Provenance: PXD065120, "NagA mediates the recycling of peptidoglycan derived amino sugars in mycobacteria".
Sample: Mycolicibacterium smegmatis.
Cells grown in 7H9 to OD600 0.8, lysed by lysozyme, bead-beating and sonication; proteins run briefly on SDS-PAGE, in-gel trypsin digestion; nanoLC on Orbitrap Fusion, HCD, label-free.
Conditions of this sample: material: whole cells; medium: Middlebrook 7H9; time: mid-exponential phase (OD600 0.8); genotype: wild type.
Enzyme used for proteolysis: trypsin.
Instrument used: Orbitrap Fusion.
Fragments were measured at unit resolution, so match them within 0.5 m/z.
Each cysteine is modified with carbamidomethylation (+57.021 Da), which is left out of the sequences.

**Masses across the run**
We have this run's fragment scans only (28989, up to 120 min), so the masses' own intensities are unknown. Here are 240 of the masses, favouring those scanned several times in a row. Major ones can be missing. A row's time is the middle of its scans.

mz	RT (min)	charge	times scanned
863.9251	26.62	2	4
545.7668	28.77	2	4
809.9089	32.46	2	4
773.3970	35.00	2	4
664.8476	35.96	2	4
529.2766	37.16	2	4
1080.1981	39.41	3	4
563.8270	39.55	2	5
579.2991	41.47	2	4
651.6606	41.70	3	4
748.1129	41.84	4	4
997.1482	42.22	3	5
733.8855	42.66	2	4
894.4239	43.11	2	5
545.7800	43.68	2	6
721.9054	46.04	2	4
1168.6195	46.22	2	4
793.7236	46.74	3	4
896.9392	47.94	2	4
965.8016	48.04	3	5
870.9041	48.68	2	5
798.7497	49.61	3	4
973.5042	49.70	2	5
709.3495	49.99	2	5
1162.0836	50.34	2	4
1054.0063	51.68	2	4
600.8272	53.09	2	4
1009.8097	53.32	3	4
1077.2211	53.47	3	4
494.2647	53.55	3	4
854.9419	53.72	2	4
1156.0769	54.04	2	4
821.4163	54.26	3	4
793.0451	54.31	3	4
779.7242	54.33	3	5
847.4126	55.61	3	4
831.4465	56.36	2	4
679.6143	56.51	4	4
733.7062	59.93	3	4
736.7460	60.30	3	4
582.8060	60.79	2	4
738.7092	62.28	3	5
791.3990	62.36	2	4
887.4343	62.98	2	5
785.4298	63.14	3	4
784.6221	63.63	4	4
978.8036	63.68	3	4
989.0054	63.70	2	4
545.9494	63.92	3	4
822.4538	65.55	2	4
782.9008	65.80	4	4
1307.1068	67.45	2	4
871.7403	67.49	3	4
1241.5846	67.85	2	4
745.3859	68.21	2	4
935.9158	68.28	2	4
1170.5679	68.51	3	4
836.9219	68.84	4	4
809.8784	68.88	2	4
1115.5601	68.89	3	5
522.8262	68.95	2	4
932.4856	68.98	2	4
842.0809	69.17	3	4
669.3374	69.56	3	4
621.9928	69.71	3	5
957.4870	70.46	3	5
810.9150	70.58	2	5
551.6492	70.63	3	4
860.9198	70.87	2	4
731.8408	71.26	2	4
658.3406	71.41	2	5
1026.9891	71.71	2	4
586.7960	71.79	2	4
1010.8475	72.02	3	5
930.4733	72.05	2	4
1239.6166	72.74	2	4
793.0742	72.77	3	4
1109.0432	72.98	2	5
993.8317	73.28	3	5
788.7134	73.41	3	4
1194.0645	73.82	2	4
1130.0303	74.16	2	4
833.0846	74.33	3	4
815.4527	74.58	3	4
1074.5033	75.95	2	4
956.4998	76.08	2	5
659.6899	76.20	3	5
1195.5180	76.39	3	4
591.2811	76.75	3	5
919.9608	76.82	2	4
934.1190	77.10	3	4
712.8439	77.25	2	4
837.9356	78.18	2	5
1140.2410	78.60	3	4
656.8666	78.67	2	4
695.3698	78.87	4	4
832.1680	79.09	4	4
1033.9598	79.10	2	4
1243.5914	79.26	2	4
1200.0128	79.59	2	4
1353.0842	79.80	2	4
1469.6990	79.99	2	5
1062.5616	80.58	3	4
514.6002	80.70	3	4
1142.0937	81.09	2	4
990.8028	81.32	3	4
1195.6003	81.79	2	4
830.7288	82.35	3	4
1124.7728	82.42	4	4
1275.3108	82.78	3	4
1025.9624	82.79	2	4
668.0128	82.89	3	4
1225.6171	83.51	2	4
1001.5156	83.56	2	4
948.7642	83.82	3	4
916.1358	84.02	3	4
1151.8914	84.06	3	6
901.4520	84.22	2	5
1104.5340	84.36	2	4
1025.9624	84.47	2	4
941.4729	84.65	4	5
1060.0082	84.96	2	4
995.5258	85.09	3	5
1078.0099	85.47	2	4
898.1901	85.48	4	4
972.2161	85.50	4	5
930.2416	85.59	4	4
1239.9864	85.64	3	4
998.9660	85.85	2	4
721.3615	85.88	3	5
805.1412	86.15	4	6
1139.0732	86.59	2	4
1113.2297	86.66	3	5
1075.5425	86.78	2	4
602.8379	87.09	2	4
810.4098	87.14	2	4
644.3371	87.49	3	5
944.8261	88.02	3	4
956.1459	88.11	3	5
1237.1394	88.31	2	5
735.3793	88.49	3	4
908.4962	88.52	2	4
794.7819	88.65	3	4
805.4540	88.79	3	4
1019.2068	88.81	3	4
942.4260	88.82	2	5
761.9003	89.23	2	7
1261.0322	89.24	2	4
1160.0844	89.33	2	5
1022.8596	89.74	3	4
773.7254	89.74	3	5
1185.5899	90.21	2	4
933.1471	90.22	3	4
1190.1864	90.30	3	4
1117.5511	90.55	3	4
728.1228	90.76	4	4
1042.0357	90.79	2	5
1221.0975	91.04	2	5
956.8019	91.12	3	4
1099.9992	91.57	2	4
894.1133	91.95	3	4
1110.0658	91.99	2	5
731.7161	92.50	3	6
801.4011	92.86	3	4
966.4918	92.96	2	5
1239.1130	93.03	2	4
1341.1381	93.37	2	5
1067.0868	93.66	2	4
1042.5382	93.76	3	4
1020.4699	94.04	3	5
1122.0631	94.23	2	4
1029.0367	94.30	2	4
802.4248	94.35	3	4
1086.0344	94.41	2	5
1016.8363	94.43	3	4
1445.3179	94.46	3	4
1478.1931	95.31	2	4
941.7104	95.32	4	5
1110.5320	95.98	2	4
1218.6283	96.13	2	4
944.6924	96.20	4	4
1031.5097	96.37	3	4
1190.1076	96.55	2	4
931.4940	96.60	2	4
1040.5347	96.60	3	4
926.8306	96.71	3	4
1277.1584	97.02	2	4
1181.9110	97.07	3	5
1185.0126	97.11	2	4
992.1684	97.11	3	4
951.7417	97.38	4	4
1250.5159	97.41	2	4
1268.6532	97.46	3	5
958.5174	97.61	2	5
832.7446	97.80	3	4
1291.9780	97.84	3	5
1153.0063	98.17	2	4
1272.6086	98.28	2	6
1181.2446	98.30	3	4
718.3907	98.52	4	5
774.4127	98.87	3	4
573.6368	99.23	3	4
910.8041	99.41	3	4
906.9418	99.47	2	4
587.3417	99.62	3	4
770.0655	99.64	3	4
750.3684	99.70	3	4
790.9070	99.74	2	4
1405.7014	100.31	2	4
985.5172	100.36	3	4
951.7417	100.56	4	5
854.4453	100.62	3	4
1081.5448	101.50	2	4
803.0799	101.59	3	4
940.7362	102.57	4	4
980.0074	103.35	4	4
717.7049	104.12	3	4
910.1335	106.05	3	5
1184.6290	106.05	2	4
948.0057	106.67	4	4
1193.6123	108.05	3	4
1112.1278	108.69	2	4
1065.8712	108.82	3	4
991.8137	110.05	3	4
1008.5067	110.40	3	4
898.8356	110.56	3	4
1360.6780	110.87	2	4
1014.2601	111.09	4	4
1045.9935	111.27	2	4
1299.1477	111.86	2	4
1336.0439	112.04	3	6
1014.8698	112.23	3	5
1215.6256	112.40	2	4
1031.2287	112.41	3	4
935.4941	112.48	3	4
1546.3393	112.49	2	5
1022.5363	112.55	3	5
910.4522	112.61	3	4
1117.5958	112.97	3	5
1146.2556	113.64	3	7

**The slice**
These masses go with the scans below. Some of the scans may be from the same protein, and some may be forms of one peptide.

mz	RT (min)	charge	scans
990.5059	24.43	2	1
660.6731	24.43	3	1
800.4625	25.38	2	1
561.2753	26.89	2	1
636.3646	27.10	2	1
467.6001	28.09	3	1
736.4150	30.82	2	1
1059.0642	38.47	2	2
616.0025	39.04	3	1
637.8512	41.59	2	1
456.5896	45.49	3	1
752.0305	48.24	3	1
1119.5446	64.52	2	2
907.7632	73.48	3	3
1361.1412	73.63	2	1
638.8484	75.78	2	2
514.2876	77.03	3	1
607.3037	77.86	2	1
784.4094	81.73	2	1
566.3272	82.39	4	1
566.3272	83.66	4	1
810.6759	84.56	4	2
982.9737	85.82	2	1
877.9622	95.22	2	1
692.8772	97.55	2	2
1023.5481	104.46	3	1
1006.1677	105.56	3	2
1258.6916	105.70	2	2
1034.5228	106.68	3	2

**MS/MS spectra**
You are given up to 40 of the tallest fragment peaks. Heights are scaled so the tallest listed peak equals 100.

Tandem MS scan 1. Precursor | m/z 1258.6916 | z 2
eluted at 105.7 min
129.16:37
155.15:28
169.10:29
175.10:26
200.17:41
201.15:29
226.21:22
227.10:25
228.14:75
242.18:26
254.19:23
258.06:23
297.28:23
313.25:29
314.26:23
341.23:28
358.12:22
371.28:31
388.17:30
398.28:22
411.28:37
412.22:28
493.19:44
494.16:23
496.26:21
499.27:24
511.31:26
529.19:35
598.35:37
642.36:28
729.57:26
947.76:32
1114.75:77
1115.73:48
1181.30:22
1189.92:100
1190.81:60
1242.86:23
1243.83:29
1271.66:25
Suggested sequence: VAGLEAGADDYLVKPFVLAELVAR
Probability: 90%
Ions assigned: 1114.75 -> y(10) | 228.14 -> b(3) | 1115.73 -> y(10) isotope | 200.17 -> a(3) | 598.35 -> b(7) | 313.25 -> a(4) | 341.23 -> b(4) | 175.10 -> y(1) | 1242.86 -> y(11)

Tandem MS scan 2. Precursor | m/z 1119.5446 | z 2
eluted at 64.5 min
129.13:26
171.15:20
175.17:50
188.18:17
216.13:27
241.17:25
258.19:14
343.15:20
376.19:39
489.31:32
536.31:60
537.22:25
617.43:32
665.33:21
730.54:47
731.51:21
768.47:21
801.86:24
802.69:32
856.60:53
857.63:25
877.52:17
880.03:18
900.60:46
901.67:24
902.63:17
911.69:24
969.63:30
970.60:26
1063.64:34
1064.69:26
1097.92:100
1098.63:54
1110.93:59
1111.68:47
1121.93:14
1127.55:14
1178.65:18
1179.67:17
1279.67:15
Suggested sequence: TRYDELMTTAAEGPGATLGQR
Probability: 90%
Ions assigned: 536.31 -> b(4) | 1110.93 -> precursor-H2O++ | 856.60 -> y(9) | 175.17 -> y(1) | 1111.68 -> b(9) | 241.17 -> b(2)-NH3 | 537.22 -> b(4) isotope | 857.63 -> y(9) isotope | 665.33 -> b(5) | 343.15 -> y(3)-NH3 | 1127.55 -> y(12) | 258.19 -> b(2)

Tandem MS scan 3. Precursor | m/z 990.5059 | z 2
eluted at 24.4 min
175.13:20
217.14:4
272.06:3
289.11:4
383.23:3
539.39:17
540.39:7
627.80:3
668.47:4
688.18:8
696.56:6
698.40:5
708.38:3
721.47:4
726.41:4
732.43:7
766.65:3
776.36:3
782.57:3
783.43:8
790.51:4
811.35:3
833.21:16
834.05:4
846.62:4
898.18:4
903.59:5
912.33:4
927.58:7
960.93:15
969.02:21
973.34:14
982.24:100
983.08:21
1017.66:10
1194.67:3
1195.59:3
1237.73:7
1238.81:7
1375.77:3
Suggested sequence: VSETTAHGYPIREHINR
Probability: 99%
Ions assigned: 175.13 -> y(1) | 539.39 -> y(4) | 833.21 -> y(14)++ | 1017.66 -> y(8)-NH3 | 783.43 -> b(8) | 1237.73 -> y(10)-NH3 | 540.39 -> y(4) isotope | 696.56 -> y(11)++ | 698.40 -> a(7) | 903.59 -> b(16)++ | 721.47 -> b(13)++ | 668.47 -> y(5) | 726.41 -> b(7) | 289.11 -> y(2) | 782.57 -> y(13)++ | 708.38 -> b(7)-H2O | 627.80 -> y(10)++

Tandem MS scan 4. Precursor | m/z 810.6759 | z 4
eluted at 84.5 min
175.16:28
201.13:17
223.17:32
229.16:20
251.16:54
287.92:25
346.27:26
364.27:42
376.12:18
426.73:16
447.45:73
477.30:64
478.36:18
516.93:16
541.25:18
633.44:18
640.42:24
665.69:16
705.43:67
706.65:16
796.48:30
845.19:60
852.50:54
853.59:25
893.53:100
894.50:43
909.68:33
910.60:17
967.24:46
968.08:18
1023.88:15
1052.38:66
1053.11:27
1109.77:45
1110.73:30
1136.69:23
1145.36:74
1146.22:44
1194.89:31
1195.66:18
Suggested sequence: HLILPMFVADGIDEPRPINSMPGVVQHTR
Probability: 99%
Ions assigned: 893.53 -> y(8) | 1145.36 -> y(21)++ | 447.45 -> y(8)++ | 705.43 -> b(6) | 1052.38 -> y(19)++ | 477.30 -> b(4) | 845.19 -> y(15)++ | 251.16 -> b(2) | 852.50 -> b(7) | 967.24 -> y(17)++ | 1109.77 -> y(20)++ | 894.50 -> y(8) isotope | 364.27 -> b(3) | 909.68 -> y(16)++ | 223.17 -> a(2) | 1194.89 -> y(22)++ | 796.48 -> y(7) | 175.16 -> y(1) | 346.27 -> b(3)-H2O | 853.59 -> b(7) isotope | 287.92 -> b(5)++ | 640.42 -> y(5) | 541.25 -> y(4) | 478.36 -> b(4) isotope | 426.73 -> b(7)++ | 1023.88 -> y(18)++

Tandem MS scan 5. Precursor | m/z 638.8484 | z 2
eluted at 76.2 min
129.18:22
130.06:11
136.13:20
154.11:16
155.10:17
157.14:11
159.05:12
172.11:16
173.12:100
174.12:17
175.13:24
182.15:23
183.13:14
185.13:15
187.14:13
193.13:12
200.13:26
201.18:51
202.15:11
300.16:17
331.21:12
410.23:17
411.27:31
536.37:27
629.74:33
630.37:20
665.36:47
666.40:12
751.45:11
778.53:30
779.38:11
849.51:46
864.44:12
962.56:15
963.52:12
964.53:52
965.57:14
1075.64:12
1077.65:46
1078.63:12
Suggested sequence: QALDAIEYVVR
Probability: 99%
Ions assigned: 964.53 -> y(8) | 665.36 -> y(5) | 1077.65 -> y(9) | 849.51 -> y(7) | 629.74 -> precursor-H2O++ | 411.27 -> b(4)-NH3 | 778.53 -> y(6) | 536.37 -> y(4) | 200.13 -> b(2) | 175.13 -> y(1) | 182.15 -> b(2)-H2O | 136.13 -> imm(Y) | 410.23 -> b(4)-H2O | 172.11 -> a(2) | 965.57 -> y(8) isotope | 666.40 -> y(5) isotope | 1078.63 -> y(9) isotope | 779.38 -> y(6) isotope | 157.14 -> y(1)-H2O

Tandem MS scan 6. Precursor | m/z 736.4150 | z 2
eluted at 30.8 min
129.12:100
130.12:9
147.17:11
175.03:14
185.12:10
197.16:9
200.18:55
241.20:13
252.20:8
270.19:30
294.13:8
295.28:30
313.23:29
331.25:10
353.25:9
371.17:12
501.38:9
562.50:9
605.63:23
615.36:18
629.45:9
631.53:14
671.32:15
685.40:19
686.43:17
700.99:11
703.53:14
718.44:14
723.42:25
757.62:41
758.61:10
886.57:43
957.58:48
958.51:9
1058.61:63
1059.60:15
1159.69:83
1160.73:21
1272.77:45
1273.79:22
Suggested sequence: AKLTTAEAANGIGVR
Probability: 99%
Ions assigned: 1159.69 -> y(12) | 1058.61 -> y(11) | 200.18 -> b(2) | 957.58 -> y(10) | 1272.77 -> y(13) | 886.57 -> y(9) | 757.62 -> y(8) | 295.28 -> b(3)-H2O | 313.23 -> b(3) | 1273.79 -> y(13) isotope | 1160.73 -> y(12) isotope | 615.36 -> y(6) | 686.43 -> y(7) | 1059.60 -> y(11) isotope | 175.03 -> y(1) | 700.99 -> y(14)++ | 331.25 -> y(3) | 758.61 -> y(8) isotope | 501.38 -> y(5) | 958.51 -> y(10) isotope

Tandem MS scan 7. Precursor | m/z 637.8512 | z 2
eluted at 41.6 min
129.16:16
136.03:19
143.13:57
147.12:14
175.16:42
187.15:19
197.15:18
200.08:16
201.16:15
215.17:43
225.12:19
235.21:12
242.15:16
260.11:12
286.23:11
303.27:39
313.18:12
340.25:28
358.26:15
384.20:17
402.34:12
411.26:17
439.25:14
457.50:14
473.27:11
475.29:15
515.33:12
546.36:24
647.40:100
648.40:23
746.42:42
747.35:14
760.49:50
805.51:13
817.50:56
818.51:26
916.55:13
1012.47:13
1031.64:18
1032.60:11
Suggested sequence: AAGSDLLTAQTVK
Probability: 99%
Ions assigned: 647.40 -> y(6) | 143.13 -> b(2) | 760.49 -> y(7) | 546.36 -> y(5) | 648.40 -> y(6) isotope | 384.20 -> b(5)-H2O | 200.08 -> b(3) | 129.16 -> y(1)-H2O | 475.29 -> y(4) | 147.12 -> y(1) | 1012.47 -> b(11)-NH3 | 515.33 -> b(6)

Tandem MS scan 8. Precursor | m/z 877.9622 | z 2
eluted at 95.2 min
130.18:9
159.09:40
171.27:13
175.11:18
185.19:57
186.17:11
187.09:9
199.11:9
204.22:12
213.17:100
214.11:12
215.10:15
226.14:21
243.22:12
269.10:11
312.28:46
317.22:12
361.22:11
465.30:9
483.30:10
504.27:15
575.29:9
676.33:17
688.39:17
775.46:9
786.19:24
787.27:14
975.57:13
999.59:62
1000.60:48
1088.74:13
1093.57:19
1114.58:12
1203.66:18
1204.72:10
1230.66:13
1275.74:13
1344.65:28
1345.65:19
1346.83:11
Suggested sequence: VLVVDDDPDVLASLER
Probability: 99%
Ions assigned: 213.17 -> b(2) | 999.59 -> y(9) | 185.19 -> a(2) | 1000.60 -> y(9) isotope | 312.28 -> b(3) | 1344.65 -> y(12) | 1345.65 -> y(12) isotope | 175.11 -> y(1) | 688.39 -> y(6) | 504.27 -> y(4) | 1114.58 -> y(10) | 575.29 -> y(5)

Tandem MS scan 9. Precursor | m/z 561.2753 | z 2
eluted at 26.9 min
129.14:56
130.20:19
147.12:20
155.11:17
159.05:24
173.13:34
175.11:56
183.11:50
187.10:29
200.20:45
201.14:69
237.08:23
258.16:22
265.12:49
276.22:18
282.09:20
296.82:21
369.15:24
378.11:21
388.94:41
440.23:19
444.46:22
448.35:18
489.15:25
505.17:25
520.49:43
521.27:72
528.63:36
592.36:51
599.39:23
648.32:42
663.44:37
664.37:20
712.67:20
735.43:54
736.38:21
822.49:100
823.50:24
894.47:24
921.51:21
Suggested sequence: EAVSSSLTGDR
Probability: 99%
Ions assigned: 822.49 -> y(8) | 201.14 -> b(2) | 175.11 -> y(1) | 735.43 -> y(7) | 183.11 -> b(2)-H2O | 648.32 -> y(6) | 173.13 -> a(2) | 823.50 -> y(8) isotope | 369.15 -> b(4)-H2O | 921.51 -> y(9) | 736.38 -> y(7) isotope | 282.09 -> b(3)-H2O | 448.35 -> y(4)

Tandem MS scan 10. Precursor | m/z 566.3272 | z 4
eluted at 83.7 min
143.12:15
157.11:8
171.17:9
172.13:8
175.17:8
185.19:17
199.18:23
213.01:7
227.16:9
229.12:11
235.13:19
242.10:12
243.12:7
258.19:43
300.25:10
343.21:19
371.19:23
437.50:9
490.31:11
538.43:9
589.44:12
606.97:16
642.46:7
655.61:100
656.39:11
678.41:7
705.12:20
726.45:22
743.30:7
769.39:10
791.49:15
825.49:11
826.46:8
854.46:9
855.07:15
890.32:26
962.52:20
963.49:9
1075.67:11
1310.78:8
Suggested sequence: SGLIIAGLEVPHLHVHVFPAR
Probability: 99%
Ions assigned: 655.61 -> y(11)++ | 258.19 -> b(3) | 890.32 -> y(16)++ | 371.19 -> b(4) | 726.45 -> y(6) | 962.52 -> y(8) | 705.12 -> y(12)++ | 343.21 -> y(3) | 606.97 -> y(10)++ | 589.44 -> y(5) | 1075.67 -> y(9) | 229.12 -> y(2)-NH3 | 490.31 -> y(4) | 825.49 -> y(7) | 769.39 -> y(13)++ or b(15)++ | 437.50 -> y(11)+++ | 854.46 -> b(9) or y(15)++ | 538.43 -> y(9)++ | 963.49 -> y(8) isotope | 157.11 -> y(1)-H2O | 175.17 -> y(1)

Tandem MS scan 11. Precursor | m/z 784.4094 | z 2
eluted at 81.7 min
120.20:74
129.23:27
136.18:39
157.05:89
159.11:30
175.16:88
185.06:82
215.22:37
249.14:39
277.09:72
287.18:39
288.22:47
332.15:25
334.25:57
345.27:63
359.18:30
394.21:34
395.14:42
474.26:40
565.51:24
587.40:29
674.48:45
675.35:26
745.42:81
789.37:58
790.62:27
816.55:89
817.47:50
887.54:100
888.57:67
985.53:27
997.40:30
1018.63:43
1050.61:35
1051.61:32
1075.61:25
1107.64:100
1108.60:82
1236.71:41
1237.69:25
Suggested sequence: AIFEGYAAASIEGIR
Probability: 99%
Ions assigned: 887.54 -> y(9) | 1107.64 -> y(11) | 816.55 -> y(8) | 157.05 -> a(2) or y(1)-H2O | 175.16 -> y(1) | 185.06 -> b(2) | 1108.60 -> y(11) isotope | 745.42 -> y(7) | 120.20 -> imm(F) | 888.57 -> y(9) isotope | 345.27 -> y(3) | 817.47 -> y(8) isotope | 288.22 -> y(2) | 674.48 -> y(6) | 1236.71 -> y(12) | 474.26 -> y(4) | 136.18 -> imm(Y) | 1050.61 -> y(10) | 587.40 -> y(5) | 332.15 -> b(3) | 1237.69 -> y(12) isotope

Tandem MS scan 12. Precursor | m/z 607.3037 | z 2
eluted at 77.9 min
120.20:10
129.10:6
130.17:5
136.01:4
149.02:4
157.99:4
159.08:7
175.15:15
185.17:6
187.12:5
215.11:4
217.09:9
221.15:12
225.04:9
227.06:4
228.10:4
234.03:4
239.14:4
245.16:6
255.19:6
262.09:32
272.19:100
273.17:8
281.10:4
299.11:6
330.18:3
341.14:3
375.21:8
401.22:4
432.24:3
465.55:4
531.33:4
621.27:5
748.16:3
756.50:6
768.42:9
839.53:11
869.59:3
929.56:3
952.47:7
Suggested sequence: FNLAFYADPR
Probability: 99%
Ions assigned: 272.19 -> y(2) | 262.09 -> b(2) | 175.15 -> y(1) | 839.53 -> y(7) | 768.42 -> y(6) | 375.21 -> b(3) | 952.47 -> y(8) | 255.19 -> y(2)-NH3 | 756.50 -> b(6) | 245.16 -> b(2)-NH3 | 621.27 -> y(5) | 136.01 -> imm(Y)

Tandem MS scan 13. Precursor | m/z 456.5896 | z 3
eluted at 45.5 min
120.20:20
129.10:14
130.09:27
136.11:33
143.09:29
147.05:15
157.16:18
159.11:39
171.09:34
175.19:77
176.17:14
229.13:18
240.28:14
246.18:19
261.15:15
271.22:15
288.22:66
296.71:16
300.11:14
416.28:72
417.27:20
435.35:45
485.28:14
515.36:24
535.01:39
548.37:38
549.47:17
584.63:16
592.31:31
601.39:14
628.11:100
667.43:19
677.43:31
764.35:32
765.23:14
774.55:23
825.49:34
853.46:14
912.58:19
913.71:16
Suggested sequence: LADRPGGWVGLAR
Probability: 99%
Ions assigned: 628.11 -> y(12)++ | 175.19 -> y(1) | 416.28 -> y(4) | 535.01 -> y(10)++ | 159.11 -> imm(W) | 592.31 -> y(11)++ | 515.36 -> y(5) | 417.27 -> y(4) isotope | 667.43 -> b(7) | 912.58 -> y(9) | 246.18 -> y(2) | 229.13 -> y(2)-NH3 or b(4)++ | 157.16 -> a(2) or y(1)-H2O | 296.71 -> b(6)-H2O++ | 300.11 -> b(3) | 853.46 -> b(8)

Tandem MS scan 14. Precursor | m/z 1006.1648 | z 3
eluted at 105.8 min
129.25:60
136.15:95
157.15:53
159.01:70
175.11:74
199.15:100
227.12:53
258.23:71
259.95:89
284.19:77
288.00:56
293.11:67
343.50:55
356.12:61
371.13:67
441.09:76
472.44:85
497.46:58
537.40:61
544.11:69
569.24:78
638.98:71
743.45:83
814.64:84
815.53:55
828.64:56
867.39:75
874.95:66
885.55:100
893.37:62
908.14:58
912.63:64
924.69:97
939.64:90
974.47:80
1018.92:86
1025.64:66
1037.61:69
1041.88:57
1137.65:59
Suggested sequence: GVTWVQDAWVEPADVDTYVAAAQQGALR
Probability: 90%
Ions assigned: 885.55 -> y(9) | 136.15 -> imm(Y) | 743.45 -> y(7) | 175.11 -> y(1) | 258.23 -> b(3) | 159.01 -> imm(W) | 1137.65 -> b(21)++ | 157.15 -> b(2)

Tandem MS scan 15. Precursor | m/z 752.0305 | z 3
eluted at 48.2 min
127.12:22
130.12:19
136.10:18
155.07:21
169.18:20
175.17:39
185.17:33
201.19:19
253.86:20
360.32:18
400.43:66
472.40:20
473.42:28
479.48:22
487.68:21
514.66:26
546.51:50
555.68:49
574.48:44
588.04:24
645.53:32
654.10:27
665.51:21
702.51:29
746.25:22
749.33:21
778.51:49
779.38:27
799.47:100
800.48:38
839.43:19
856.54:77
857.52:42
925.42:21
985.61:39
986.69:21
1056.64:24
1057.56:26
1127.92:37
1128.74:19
Suggested sequence: TRYDELM[Oxidation]TTAAEGPGATLGQR
Probability: 99%
Ions assigned: 799.47 -> y(8) | 856.54 -> y(9) | 400.43 -> y(8)++ | 778.51 -> b(6) | 574.48 -> y(5) | 857.52 -> y(9) isotope | 175.17 -> y(1) | 985.61 -> y(10) | 800.48 -> y(8) isotope | 645.53 -> y(6) | 702.51 -> y(7) | 473.42 -> y(4) | 779.38 -> b(6) isotope | 1056.64 -> y(11) | 746.25 -> precursor-H2O+++ | 665.51 -> y(14)++ or b(5) | 986.69 -> y(10) isotope | 925.42 -> b(7) | 136.10 -> imm(Y) | 360.32 -> y(3)

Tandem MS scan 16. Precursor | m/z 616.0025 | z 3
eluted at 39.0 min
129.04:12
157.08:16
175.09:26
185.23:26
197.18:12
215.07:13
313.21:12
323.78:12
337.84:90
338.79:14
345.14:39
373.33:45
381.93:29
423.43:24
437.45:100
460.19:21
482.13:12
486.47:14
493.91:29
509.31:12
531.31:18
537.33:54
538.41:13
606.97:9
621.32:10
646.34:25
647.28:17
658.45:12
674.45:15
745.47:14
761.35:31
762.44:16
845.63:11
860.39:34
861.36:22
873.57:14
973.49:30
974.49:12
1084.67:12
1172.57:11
Suggested sequence: RPVIAHAQLVDDADLGR
Probability: 99%
Ions assigned: 437.45 -> b(8)++ | 337.84 -> b(6)++ | 537.33 -> b(5) | 373.33 -> b(7)++ | 345.14 -> y(3) | 860.39 -> y(8) | 761.35 -> y(7) | 973.49 -> y(9) | 493.91 -> b(9)++ | 175.09 -> y(1) | 646.34 -> y(6) | 861.36 -> y(8) isotope | 460.19 -> y(4) | 531.31 -> y(5) | 157.08 -> y(1)-H2O | 762.44 -> y(7) isotope | 674.45 -> b(6) | 745.47 -> b(7) | 873.57 -> b(8) | 215.07 -> y(2)-NH3 | 538.41 -> b(5) isotope | 509.31 -> a(5) | 323.78 -> y(6)++ or b(9)-H2O+++ | 658.45 -> b(12)++ | 974.49 -> y(9) isotope | 129.04 -> a(1) | 1172.57 -> y(11) | 845.63 -> y(16)++

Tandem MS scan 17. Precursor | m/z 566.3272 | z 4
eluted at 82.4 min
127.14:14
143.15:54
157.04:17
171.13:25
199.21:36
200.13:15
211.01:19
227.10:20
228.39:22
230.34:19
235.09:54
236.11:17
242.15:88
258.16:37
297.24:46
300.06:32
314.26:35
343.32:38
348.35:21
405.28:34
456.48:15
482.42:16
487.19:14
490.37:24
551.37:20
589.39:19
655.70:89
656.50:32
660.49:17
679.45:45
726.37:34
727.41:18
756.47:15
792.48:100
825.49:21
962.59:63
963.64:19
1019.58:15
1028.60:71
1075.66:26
Same precursor as scan 10. Recurring here: scan 10's y(3), y(4), y(5), y(6), y(7), y(8), y(9) and y(11)++.
Suggested sequence: SGLIIAGLEVPHLHVHVFPAR
Probability: 99%
Ions assigned: 655.70 -> y(11)++ | 962.59 -> y(8) | 343.32 -> y(3) | 258.16 -> b(3) | 405.28 -> y(10)+++ | 726.37 -> y(6) | 1075.66 -> y(9) | 490.37 -> y(4) | 825.49 -> y(7) | 551.37 -> y(14)+++ | 589.39 -> y(5) | 963.64 -> y(8) isotope | 727.41 -> y(6) isotope | 127.14 -> b(2)-H2O

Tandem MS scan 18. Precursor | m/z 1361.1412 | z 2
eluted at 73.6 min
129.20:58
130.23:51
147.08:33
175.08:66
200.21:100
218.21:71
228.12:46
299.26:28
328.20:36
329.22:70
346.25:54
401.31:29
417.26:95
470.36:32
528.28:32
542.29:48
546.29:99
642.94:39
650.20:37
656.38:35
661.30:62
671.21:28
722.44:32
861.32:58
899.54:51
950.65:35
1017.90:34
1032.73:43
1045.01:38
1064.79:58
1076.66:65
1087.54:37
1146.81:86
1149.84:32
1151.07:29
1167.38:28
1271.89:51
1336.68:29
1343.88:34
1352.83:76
Suggested sequence: NLSDFGFANVDRNPSPESLDEAQAK
Probability: 99%
Ions assigned: 200.21 -> a(2) or y(2)-H2O | 546.29 -> y(5) | 417.26 -> y(4) | 1146.81 -> y(21)++ | 218.21 -> y(2) | 661.30 -> y(6) | 861.32 -> y(8) | 129.20 -> y(1)-H2O | 346.25 -> y(3) | 228.12 -> b(2) | 1087.54 -> y(10) | 328.20 -> y(3)-H2O | 147.08 -> y(1) | 1336.68 -> b(12)

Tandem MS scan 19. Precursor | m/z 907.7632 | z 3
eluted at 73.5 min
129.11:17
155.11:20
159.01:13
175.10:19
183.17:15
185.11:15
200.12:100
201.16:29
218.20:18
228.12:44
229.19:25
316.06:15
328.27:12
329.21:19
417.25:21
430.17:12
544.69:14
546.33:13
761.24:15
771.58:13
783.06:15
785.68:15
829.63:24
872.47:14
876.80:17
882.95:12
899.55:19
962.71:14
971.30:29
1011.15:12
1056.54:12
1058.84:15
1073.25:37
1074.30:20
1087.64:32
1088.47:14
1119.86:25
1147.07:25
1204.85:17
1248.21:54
The same neutral mass as scan 18, in a different charge state and at about the same time. Shared peaks include that scan's b(2), y(2), y(4), y(5) and y(10).
Suggested sequence: NLSDFGFANVDRNPSPESLDEAQAK
Probability: 90%
Ions assigned: 200.12 -> a(2) or y(2)-H2O | 228.12 -> b(2) | 1073.25 -> y(20)++ | 1087.64 -> y(10) | 971.30 -> y(18)++ | 417.25 -> y(4) | 329.21 -> y(3)-NH3 | 218.20 -> y(2) | 129.11 -> y(1)-H2O | 546.33 -> y(5) | 771.58 -> y(14)++ | 430.17 -> b(4) | 328.27 -> y(3)-H2O

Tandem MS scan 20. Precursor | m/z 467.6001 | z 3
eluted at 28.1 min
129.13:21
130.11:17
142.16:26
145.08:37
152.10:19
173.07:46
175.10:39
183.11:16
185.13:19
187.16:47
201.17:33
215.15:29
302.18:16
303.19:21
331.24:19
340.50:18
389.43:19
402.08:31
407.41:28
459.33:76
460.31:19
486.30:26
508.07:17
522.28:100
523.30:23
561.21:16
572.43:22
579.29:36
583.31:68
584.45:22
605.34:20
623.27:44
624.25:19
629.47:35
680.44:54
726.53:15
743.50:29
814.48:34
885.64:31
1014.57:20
Suggested sequence: LTTAEAANGIGVRK
Probability: 99%
Ions assigned: 459.33 -> y(4) | 187.16 -> a(2) | 629.47 -> y(6) | 814.48 -> y(8) | 885.64 -> y(9) | 743.50 -> y(7) | 215.15 -> b(2) | 572.43 -> y(5) | 129.13 -> y(1)-H2O | 303.19 -> y(2) | 1014.57 -> y(10) | 152.10 -> y(2)++ | 460.31 -> y(4) isotope | 508.07 -> y(10)++

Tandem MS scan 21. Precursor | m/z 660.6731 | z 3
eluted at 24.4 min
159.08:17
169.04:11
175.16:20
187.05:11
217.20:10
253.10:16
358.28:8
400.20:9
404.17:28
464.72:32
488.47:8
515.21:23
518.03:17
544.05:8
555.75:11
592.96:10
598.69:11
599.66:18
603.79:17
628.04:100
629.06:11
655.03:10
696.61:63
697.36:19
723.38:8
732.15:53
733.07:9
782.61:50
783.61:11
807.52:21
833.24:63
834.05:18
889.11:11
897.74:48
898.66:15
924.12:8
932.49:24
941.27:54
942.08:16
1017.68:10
The same neutral mass as scan 3, at another charge and at about the same time. Shared peaks include that scan's y(1), y(10)++, y(11)++, y(13)++ and y(14)++.
Suggested sequence: VSETTAHGYPIREHINR
Probability: 99%
Ions assigned: 628.04 -> y(10)++ | 833.24 -> y(14)++ | 696.61 -> y(11)++ | 941.27 -> y(16)++ | 732.15 -> y(12)++ | 782.61 -> y(13)++ | 897.74 -> y(15)++ | 464.72 -> y(11)+++ or b(9)-H2O++ | 175.16 -> y(1) | 599.66 -> y(9)++ | 159.08 -> a(2) | 518.03 -> y(8)++ or b(5) | 187.05 -> b(2) | 555.75 -> y(14)+++ | 169.04 -> b(2)-H2O | 655.03 -> precursor-H2O+++ | 400.20 -> y(9)+++ or b(4)-NH3 | 488.47 -> y(12)+++

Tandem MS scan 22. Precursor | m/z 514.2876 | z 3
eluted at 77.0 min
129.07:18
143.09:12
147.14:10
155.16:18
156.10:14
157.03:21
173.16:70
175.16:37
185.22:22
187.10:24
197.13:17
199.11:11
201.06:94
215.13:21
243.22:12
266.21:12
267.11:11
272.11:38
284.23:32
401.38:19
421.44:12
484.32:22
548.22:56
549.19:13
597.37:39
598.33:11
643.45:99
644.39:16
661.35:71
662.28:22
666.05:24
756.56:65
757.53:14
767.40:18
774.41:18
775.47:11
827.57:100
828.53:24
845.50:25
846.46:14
Suggested sequence: REFDLLAVLAEHK
Probability: 99%
Ions assigned: 661.35 -> b(5) | 548.22 -> b(4) | 597.37 -> y(5) | 284.23 -> y(2) | 845.50 -> b(7) | 662.28 -> b(5) isotope | 484.32 -> y(4) | 767.40 -> y(7) | 774.41 -> b(6) | 129.07 -> a(1) or y(1)-H2O | 846.46 -> b(7) isotope | 549.19 -> b(4) isotope | 266.21 -> y(2)-H2O | 775.47 -> b(6) isotope | 598.33 -> y(5) isotope | 147.14 -> y(1)

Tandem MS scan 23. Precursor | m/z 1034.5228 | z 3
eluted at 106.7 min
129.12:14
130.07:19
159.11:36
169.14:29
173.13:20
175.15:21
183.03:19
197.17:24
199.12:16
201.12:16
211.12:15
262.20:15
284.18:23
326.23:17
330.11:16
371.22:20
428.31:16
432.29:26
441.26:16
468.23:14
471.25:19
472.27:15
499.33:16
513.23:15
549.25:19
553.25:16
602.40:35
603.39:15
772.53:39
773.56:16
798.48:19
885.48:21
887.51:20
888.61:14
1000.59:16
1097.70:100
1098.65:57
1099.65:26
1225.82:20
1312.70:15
Suggested sequence: SLENSGAALAFGSDWPVSSGAPLDGIAVAVSR
Probability: 90%
Ions assigned: 1097.70 -> y(11) | 1098.65 -> y(11) isotope | 772.53 -> y(8) | 159.11 -> imm(W) | 602.40 -> y(6) | 432.29 -> y(4) | 175.15 -> y(1) | 173.13 -> a(2) | 887.51 -> y(9) | 1225.82 -> y(13) | 798.48 -> y(17)++ | 330.11 -> b(3) | 201.12 -> b(2) | 1000.59 -> y(10) | 773.56 -> y(8) isotope | 262.20 -> y(2) | 1312.70 -> y(14) | 513.23 -> b(5)-H2O | 603.39 -> y(6) isotope | 888.61 -> y(9) isotope

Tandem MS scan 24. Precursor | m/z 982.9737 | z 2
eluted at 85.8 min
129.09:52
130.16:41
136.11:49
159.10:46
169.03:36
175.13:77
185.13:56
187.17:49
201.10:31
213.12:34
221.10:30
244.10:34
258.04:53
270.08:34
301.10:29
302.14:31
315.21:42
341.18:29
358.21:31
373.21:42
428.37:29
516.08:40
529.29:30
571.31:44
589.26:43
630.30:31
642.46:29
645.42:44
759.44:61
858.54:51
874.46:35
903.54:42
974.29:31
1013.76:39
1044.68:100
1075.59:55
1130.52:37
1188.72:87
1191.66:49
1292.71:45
Suggested sequence: AWDYHTFWVNSAALQR
Probability: 99%
Ions assigned: 1044.68 -> y(9) | 175.13 -> y(1) | 759.44 -> y(7) | 258.04 -> b(2) | 858.54 -> y(8) | 1191.66 -> y(10) | 136.11 -> imm(Y) | 159.10 -> imm(W) | 1292.71 -> y(11) | 645.42 -> y(6) | 373.21 -> b(3) | 974.29 -> precursor-H2O++

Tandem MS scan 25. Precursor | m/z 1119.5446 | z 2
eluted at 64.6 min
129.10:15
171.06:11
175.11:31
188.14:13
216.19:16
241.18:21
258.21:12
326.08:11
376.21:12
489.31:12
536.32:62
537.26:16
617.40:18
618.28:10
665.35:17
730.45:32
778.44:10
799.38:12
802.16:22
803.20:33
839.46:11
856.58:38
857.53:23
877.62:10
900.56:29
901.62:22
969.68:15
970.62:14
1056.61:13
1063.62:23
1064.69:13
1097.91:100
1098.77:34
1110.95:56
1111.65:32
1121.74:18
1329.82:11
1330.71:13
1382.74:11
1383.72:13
The same precursor as scan 2 and at about the same time. The peaks in common include that scan's b(2), b(4), b(5), b(9), y(1) and y(9).
Suggested sequence: TRYDELMTTAAEGPGATLGQR
Probability: 99%
Ions assigned: 536.32 -> b(4) | 1110.95 -> precursor-H2O++ | 856.58 -> y(9) | 1111.65 -> b(9) | 175.11 -> y(1) | 900.56 -> y(18)-H2O++ | 857.53 -> y(9) isotope | 241.18 -> b(2)-NH3 | 665.35 -> b(5) | 537.26 -> b(4) isotope | 1056.61 -> y(11) | 258.21 -> b(2) | 799.38 -> y(8) | 839.46 -> y(9)-NH3 | 1382.74 -> b(12) | 1329.82 -> y(14) | 778.44 -> b(6)

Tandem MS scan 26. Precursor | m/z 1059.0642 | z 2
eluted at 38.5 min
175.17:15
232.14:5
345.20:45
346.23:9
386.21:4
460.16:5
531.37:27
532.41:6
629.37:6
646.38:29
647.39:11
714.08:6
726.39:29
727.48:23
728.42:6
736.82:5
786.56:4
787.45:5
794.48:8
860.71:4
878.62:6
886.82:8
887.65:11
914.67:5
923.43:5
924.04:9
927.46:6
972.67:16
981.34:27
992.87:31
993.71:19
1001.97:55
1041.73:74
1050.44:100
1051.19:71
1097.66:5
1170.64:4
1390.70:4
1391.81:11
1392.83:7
Relative to scan 16, this peptide measures about 271.13 Da heavier. The peaks in common include scan 16's y(1), y(3), y(4), y(5) and y(6).
Suggested sequence: DRRPVIAHAQLVDDADLGR
Probability: 99%
Ions assigned: 1050.44 -> precursor-H2O++ | 1001.97 -> y(18)++ | 345.20 -> y(3) | 992.87 -> y(18)-H2O++ | 646.38 -> y(6) | 531.37 -> y(5) | 175.17 -> y(1) | 647.39 -> y(6) isotope | 532.41 -> y(5) isotope | 927.46 -> b(8)-H2O | 923.43 -> y(17)++ | 232.14 -> y(2) | 460.16 -> y(4) | 914.67 -> y(17)-H2O++

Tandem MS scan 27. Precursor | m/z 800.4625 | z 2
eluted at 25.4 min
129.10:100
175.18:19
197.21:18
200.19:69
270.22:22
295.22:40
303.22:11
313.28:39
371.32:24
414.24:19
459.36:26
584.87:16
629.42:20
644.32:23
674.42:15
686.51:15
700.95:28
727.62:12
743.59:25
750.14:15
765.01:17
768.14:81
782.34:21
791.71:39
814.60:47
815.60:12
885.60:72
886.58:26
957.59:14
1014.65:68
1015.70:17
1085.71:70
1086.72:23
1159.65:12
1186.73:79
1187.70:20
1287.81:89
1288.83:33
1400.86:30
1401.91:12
Compared with scan 6, this peptide measures about 128.10 Da heavier. Recurring here: scan 6's b(2) and b(3). Shifted by that mass: scan 6's y(1) to 303.22 (y(2) here), y(3) to 459.36 (y(4) here), y(5) to 629.42 (y(6) here), y(6) to 743.59 (y(7) here), y(7) to 814.60 (y(8) here).
Suggested sequence: AKLTTAEAANGIGVRK
Probability: 99%
Ions assigned: 129.10 -> y(1)-H2O | 1287.81 -> y(13) | 1186.73 -> y(12) | 885.60 -> y(9) | 1085.71 -> y(11) | 200.19 -> b(2) | 1014.65 -> y(10) | 814.60 -> y(8) | 295.22 -> b(3)-H2O | 313.28 -> b(3) | 791.71 -> precursor-H2O++ | 1288.83 -> y(13) isotope | 1400.86 -> y(14) | 700.95 -> y(14)++ | 886.58 -> y(9) isotope | 459.36 -> y(4) | 743.59 -> y(7) | 644.32 -> y(13)++ | 1086.72 -> y(11) isotope | 629.42 -> y(6) | 1187.70 -> y(12) isotope | 414.24 -> b(4) | 765.01 -> y(15)++ | 1015.70 -> y(10) isotope | 584.87 -> y(12)-H2O++ | 727.62 -> b(15)++ | 1401.91 -> y(14) isotope | 815.60 -> y(8) isotope | 303.22 -> y(2)

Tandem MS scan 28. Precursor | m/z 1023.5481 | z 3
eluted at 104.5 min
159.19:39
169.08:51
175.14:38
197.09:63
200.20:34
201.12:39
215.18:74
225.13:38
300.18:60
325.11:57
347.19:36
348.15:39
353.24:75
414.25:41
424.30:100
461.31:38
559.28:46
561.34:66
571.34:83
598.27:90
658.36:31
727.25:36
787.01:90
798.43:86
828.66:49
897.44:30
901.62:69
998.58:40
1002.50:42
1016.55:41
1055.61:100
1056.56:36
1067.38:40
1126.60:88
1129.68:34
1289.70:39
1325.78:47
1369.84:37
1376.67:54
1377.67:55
Suggested sequence: SATETRPDAIVLDINM[Oxidation]PVLDGVSVVTALR
Probability: 90%
Ions assigned: 571.34 -> b(11)++ | 901.62 -> y(9) | 1325.78 -> y(13) | 559.28 -> y(5) | 1016.55 -> y(10) | 159.19 -> b(2) | 175.14 -> y(1) | 1369.84 -> b(13) | 1129.68 -> y(11) | 658.36 -> y(6)

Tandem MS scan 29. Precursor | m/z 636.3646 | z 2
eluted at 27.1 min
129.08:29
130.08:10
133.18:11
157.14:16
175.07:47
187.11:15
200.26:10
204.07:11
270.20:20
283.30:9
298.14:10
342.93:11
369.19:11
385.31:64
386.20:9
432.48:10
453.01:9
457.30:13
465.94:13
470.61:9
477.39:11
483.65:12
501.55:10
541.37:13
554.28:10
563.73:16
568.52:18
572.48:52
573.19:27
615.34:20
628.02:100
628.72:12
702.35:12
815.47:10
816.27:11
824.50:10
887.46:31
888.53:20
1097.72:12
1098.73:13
Suggested sequence: RLDGPYLPGKR
Probability: 99%
Ions assigned: 385.31 -> b(3) | 175.07 -> y(1) | 887.46 -> y(8) | 129.08 -> a(1) | 270.20 -> b(2) | 888.53 -> y(8) isotope | 157.14 -> y(1)-H2O | 457.30 -> y(4) | 1097.72 -> b(10) | 702.35 -> b(6) | 815.47 -> b(7) | 386.20 -> b(3) isotope

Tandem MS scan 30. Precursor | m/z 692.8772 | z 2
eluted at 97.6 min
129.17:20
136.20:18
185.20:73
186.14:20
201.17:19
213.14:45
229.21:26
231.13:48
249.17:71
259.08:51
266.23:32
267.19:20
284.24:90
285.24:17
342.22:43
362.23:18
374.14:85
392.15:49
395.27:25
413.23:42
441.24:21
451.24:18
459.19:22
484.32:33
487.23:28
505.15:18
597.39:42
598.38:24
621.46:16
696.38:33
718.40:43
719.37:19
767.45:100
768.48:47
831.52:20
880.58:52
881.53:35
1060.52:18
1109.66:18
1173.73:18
Relative to scan 22, the neutral mass is about 156.10 Da lighter. Recurring here: scan 22's y(2), y(4), y(5) and y(7). Shifted by that mass: that scan's b(4) to 392.15 (b(3) here), b(5) to 505.15 (b(4) here).
Suggested sequence: EFDLLAVLAEHK
Probability: 99%
Ions assigned: 767.45 -> y(7) | 284.24 -> y(2) | 374.14 -> b(3)-H2O | 249.17 -> a(2) | 880.58 -> y(8) | 259.08 -> b(2)-H2O | 392.15 -> b(3) | 768.48 -> y(7) isotope | 597.39 -> y(5) | 413.23 -> y(3) | 881.53 -> y(8) isotope | 696.38 -> y(6) | 484.32 -> y(4) | 266.23 -> y(2)-H2O | 487.23 -> b(4)-H2O | 395.27 -> y(3)-H2O | 441.24 -> y(8)++ | 129.17 -> y(1)-H2O | 505.15 -> b(4)

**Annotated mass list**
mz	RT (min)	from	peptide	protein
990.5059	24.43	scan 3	VSETTAHGYPIREHINR	Type 1 encapsulin shell protein (A0R4H0)
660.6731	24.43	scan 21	VSETTAHGYPIREHINR	Type 1 encapsulin shell protein (A0R4H0)
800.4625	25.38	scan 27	AKLTTAEAANGIGVRK	MSMEG_6518
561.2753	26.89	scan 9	EAVSSSLTGDR	hemB
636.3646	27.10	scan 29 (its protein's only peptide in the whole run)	RLDGPYLPGKR	ligC (rests on one peptide)
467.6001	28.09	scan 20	LTTAEAANGIGVRK	MSMEG_6518
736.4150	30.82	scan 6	AKLTTAEAANGIGVR	MSMEG_6518
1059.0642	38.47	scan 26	DRRPVIAHAQLVDDADLGR	Amidohydrolase family protein (A0QPM0)
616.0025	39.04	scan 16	RPVIAHAQLVDDADLGR	Amidohydrolase family protein (A0QPM0)
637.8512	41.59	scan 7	AAGSDLLTAQTVK	Amidohydrolase family protein (A0QPM0)
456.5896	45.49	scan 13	LADRPGGWVGLAR	Uncharacterized protein (A0QYB0)
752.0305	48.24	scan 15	TRYDELM[Oxidation]TTAAEGPGATLGQR	MSMEG_6518
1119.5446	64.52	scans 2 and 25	TRYDELMTTAAEGPGATLGQR	MSMEG_6518
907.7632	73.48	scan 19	NLSDFGFANVDRNPSPESLDEAQAK	HIT family protein (A0R4K9)
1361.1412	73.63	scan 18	NLSDFGFANVDRNPSPESLDEAQAK	HIT family protein (A0R4K9)
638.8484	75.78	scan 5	QALDAIEYVVR	Amidohydrolase family protein (A0QPM0)
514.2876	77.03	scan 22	REFDLLAVLAEHK	prrA
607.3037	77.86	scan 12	FNLAFYADPR	Amidohydrolase family protein (A0QPM0)
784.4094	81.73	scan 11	AIFEGYAAASIEGIR	Type 1 encapsulin shell protein (A0R4H0)
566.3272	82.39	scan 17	SGLIIAGLEVPHLHVHVFPAR	HIT family protein (A0R4K9)
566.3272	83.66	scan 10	SGLIIAGLEVPHLHVHVFPAR	HIT family protein (A0R4K9)
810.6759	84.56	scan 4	HLILPMFVADGIDEPRPINSMPGVVQHTR	hemB
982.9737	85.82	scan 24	AWDYHTFWVNSAALQR	Amidohydrolase family protein (A0QPM0)
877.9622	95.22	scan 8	VLVVDDDPDVLASLER	prrA
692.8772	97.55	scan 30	EFDLLAVLAEHK	prrA
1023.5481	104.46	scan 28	SATETRPDAIVLDINM[Oxidation]PVLDGVSVVTALR	prrA
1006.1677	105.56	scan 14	GVTWVQDAWVEPADVDTYVAAAQQGALR	Amidohydrolase family protein (A0QPM0)
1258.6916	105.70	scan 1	VAGLEAGADDYLVKPFVLAELVAR	prrA
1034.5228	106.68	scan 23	SLENSGAALAFGSDWPVSSGAPLDGIAVAVSR	Amidohydrolase family protein (A0QPM0)

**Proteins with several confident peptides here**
- Scans 1, 8, 22, 28 and 30: 5 peptides of Transcriptional regulatory protein PrrA (prrA, A0R407). These scans cover residues 13-28, 49-77, 98-121 and 166-178 of its 236 residues.
- Scans 2, 6, 15, 20, 25 and 27: 4 peptides of Uncharacterized protein MSMEG_6518/MSMEI_6344 (MSMEG_6518, A0R6E3). These scans cover residues 57-77 and 85-100 of its 129 residues.
- Scans 3, 11 and 21: 2 peptides of Type 1 encapsulin shell protein (MSMEG_5830, A0R4H0). These scans cover residues 118-132 and 181-197 of its 265 residues.
- Scans 4 and 9: 2 peptides of Delta-aminolevulinic acid dehydratase (hemB, A0QR20). These scans cover residues 30-58 and 210-220 of its 326 residues.
- Scans 5, 7, 12, 14, 16, 23, 24 and 26: 8 peptides of Amidohydrolase family protein (MSMEG_0445, A0QPM0). These scans cover residues 144-159, 222-249, 252-261, 279-291, 352-362, 368-386 and 428-459 of its 545 residues.
- Scans 10, 17, 18 and 19: 2 peptides of HIT family protein (MSMEG_5871, A0R4K9). These scans cover residues 84-129 of its 142 residues.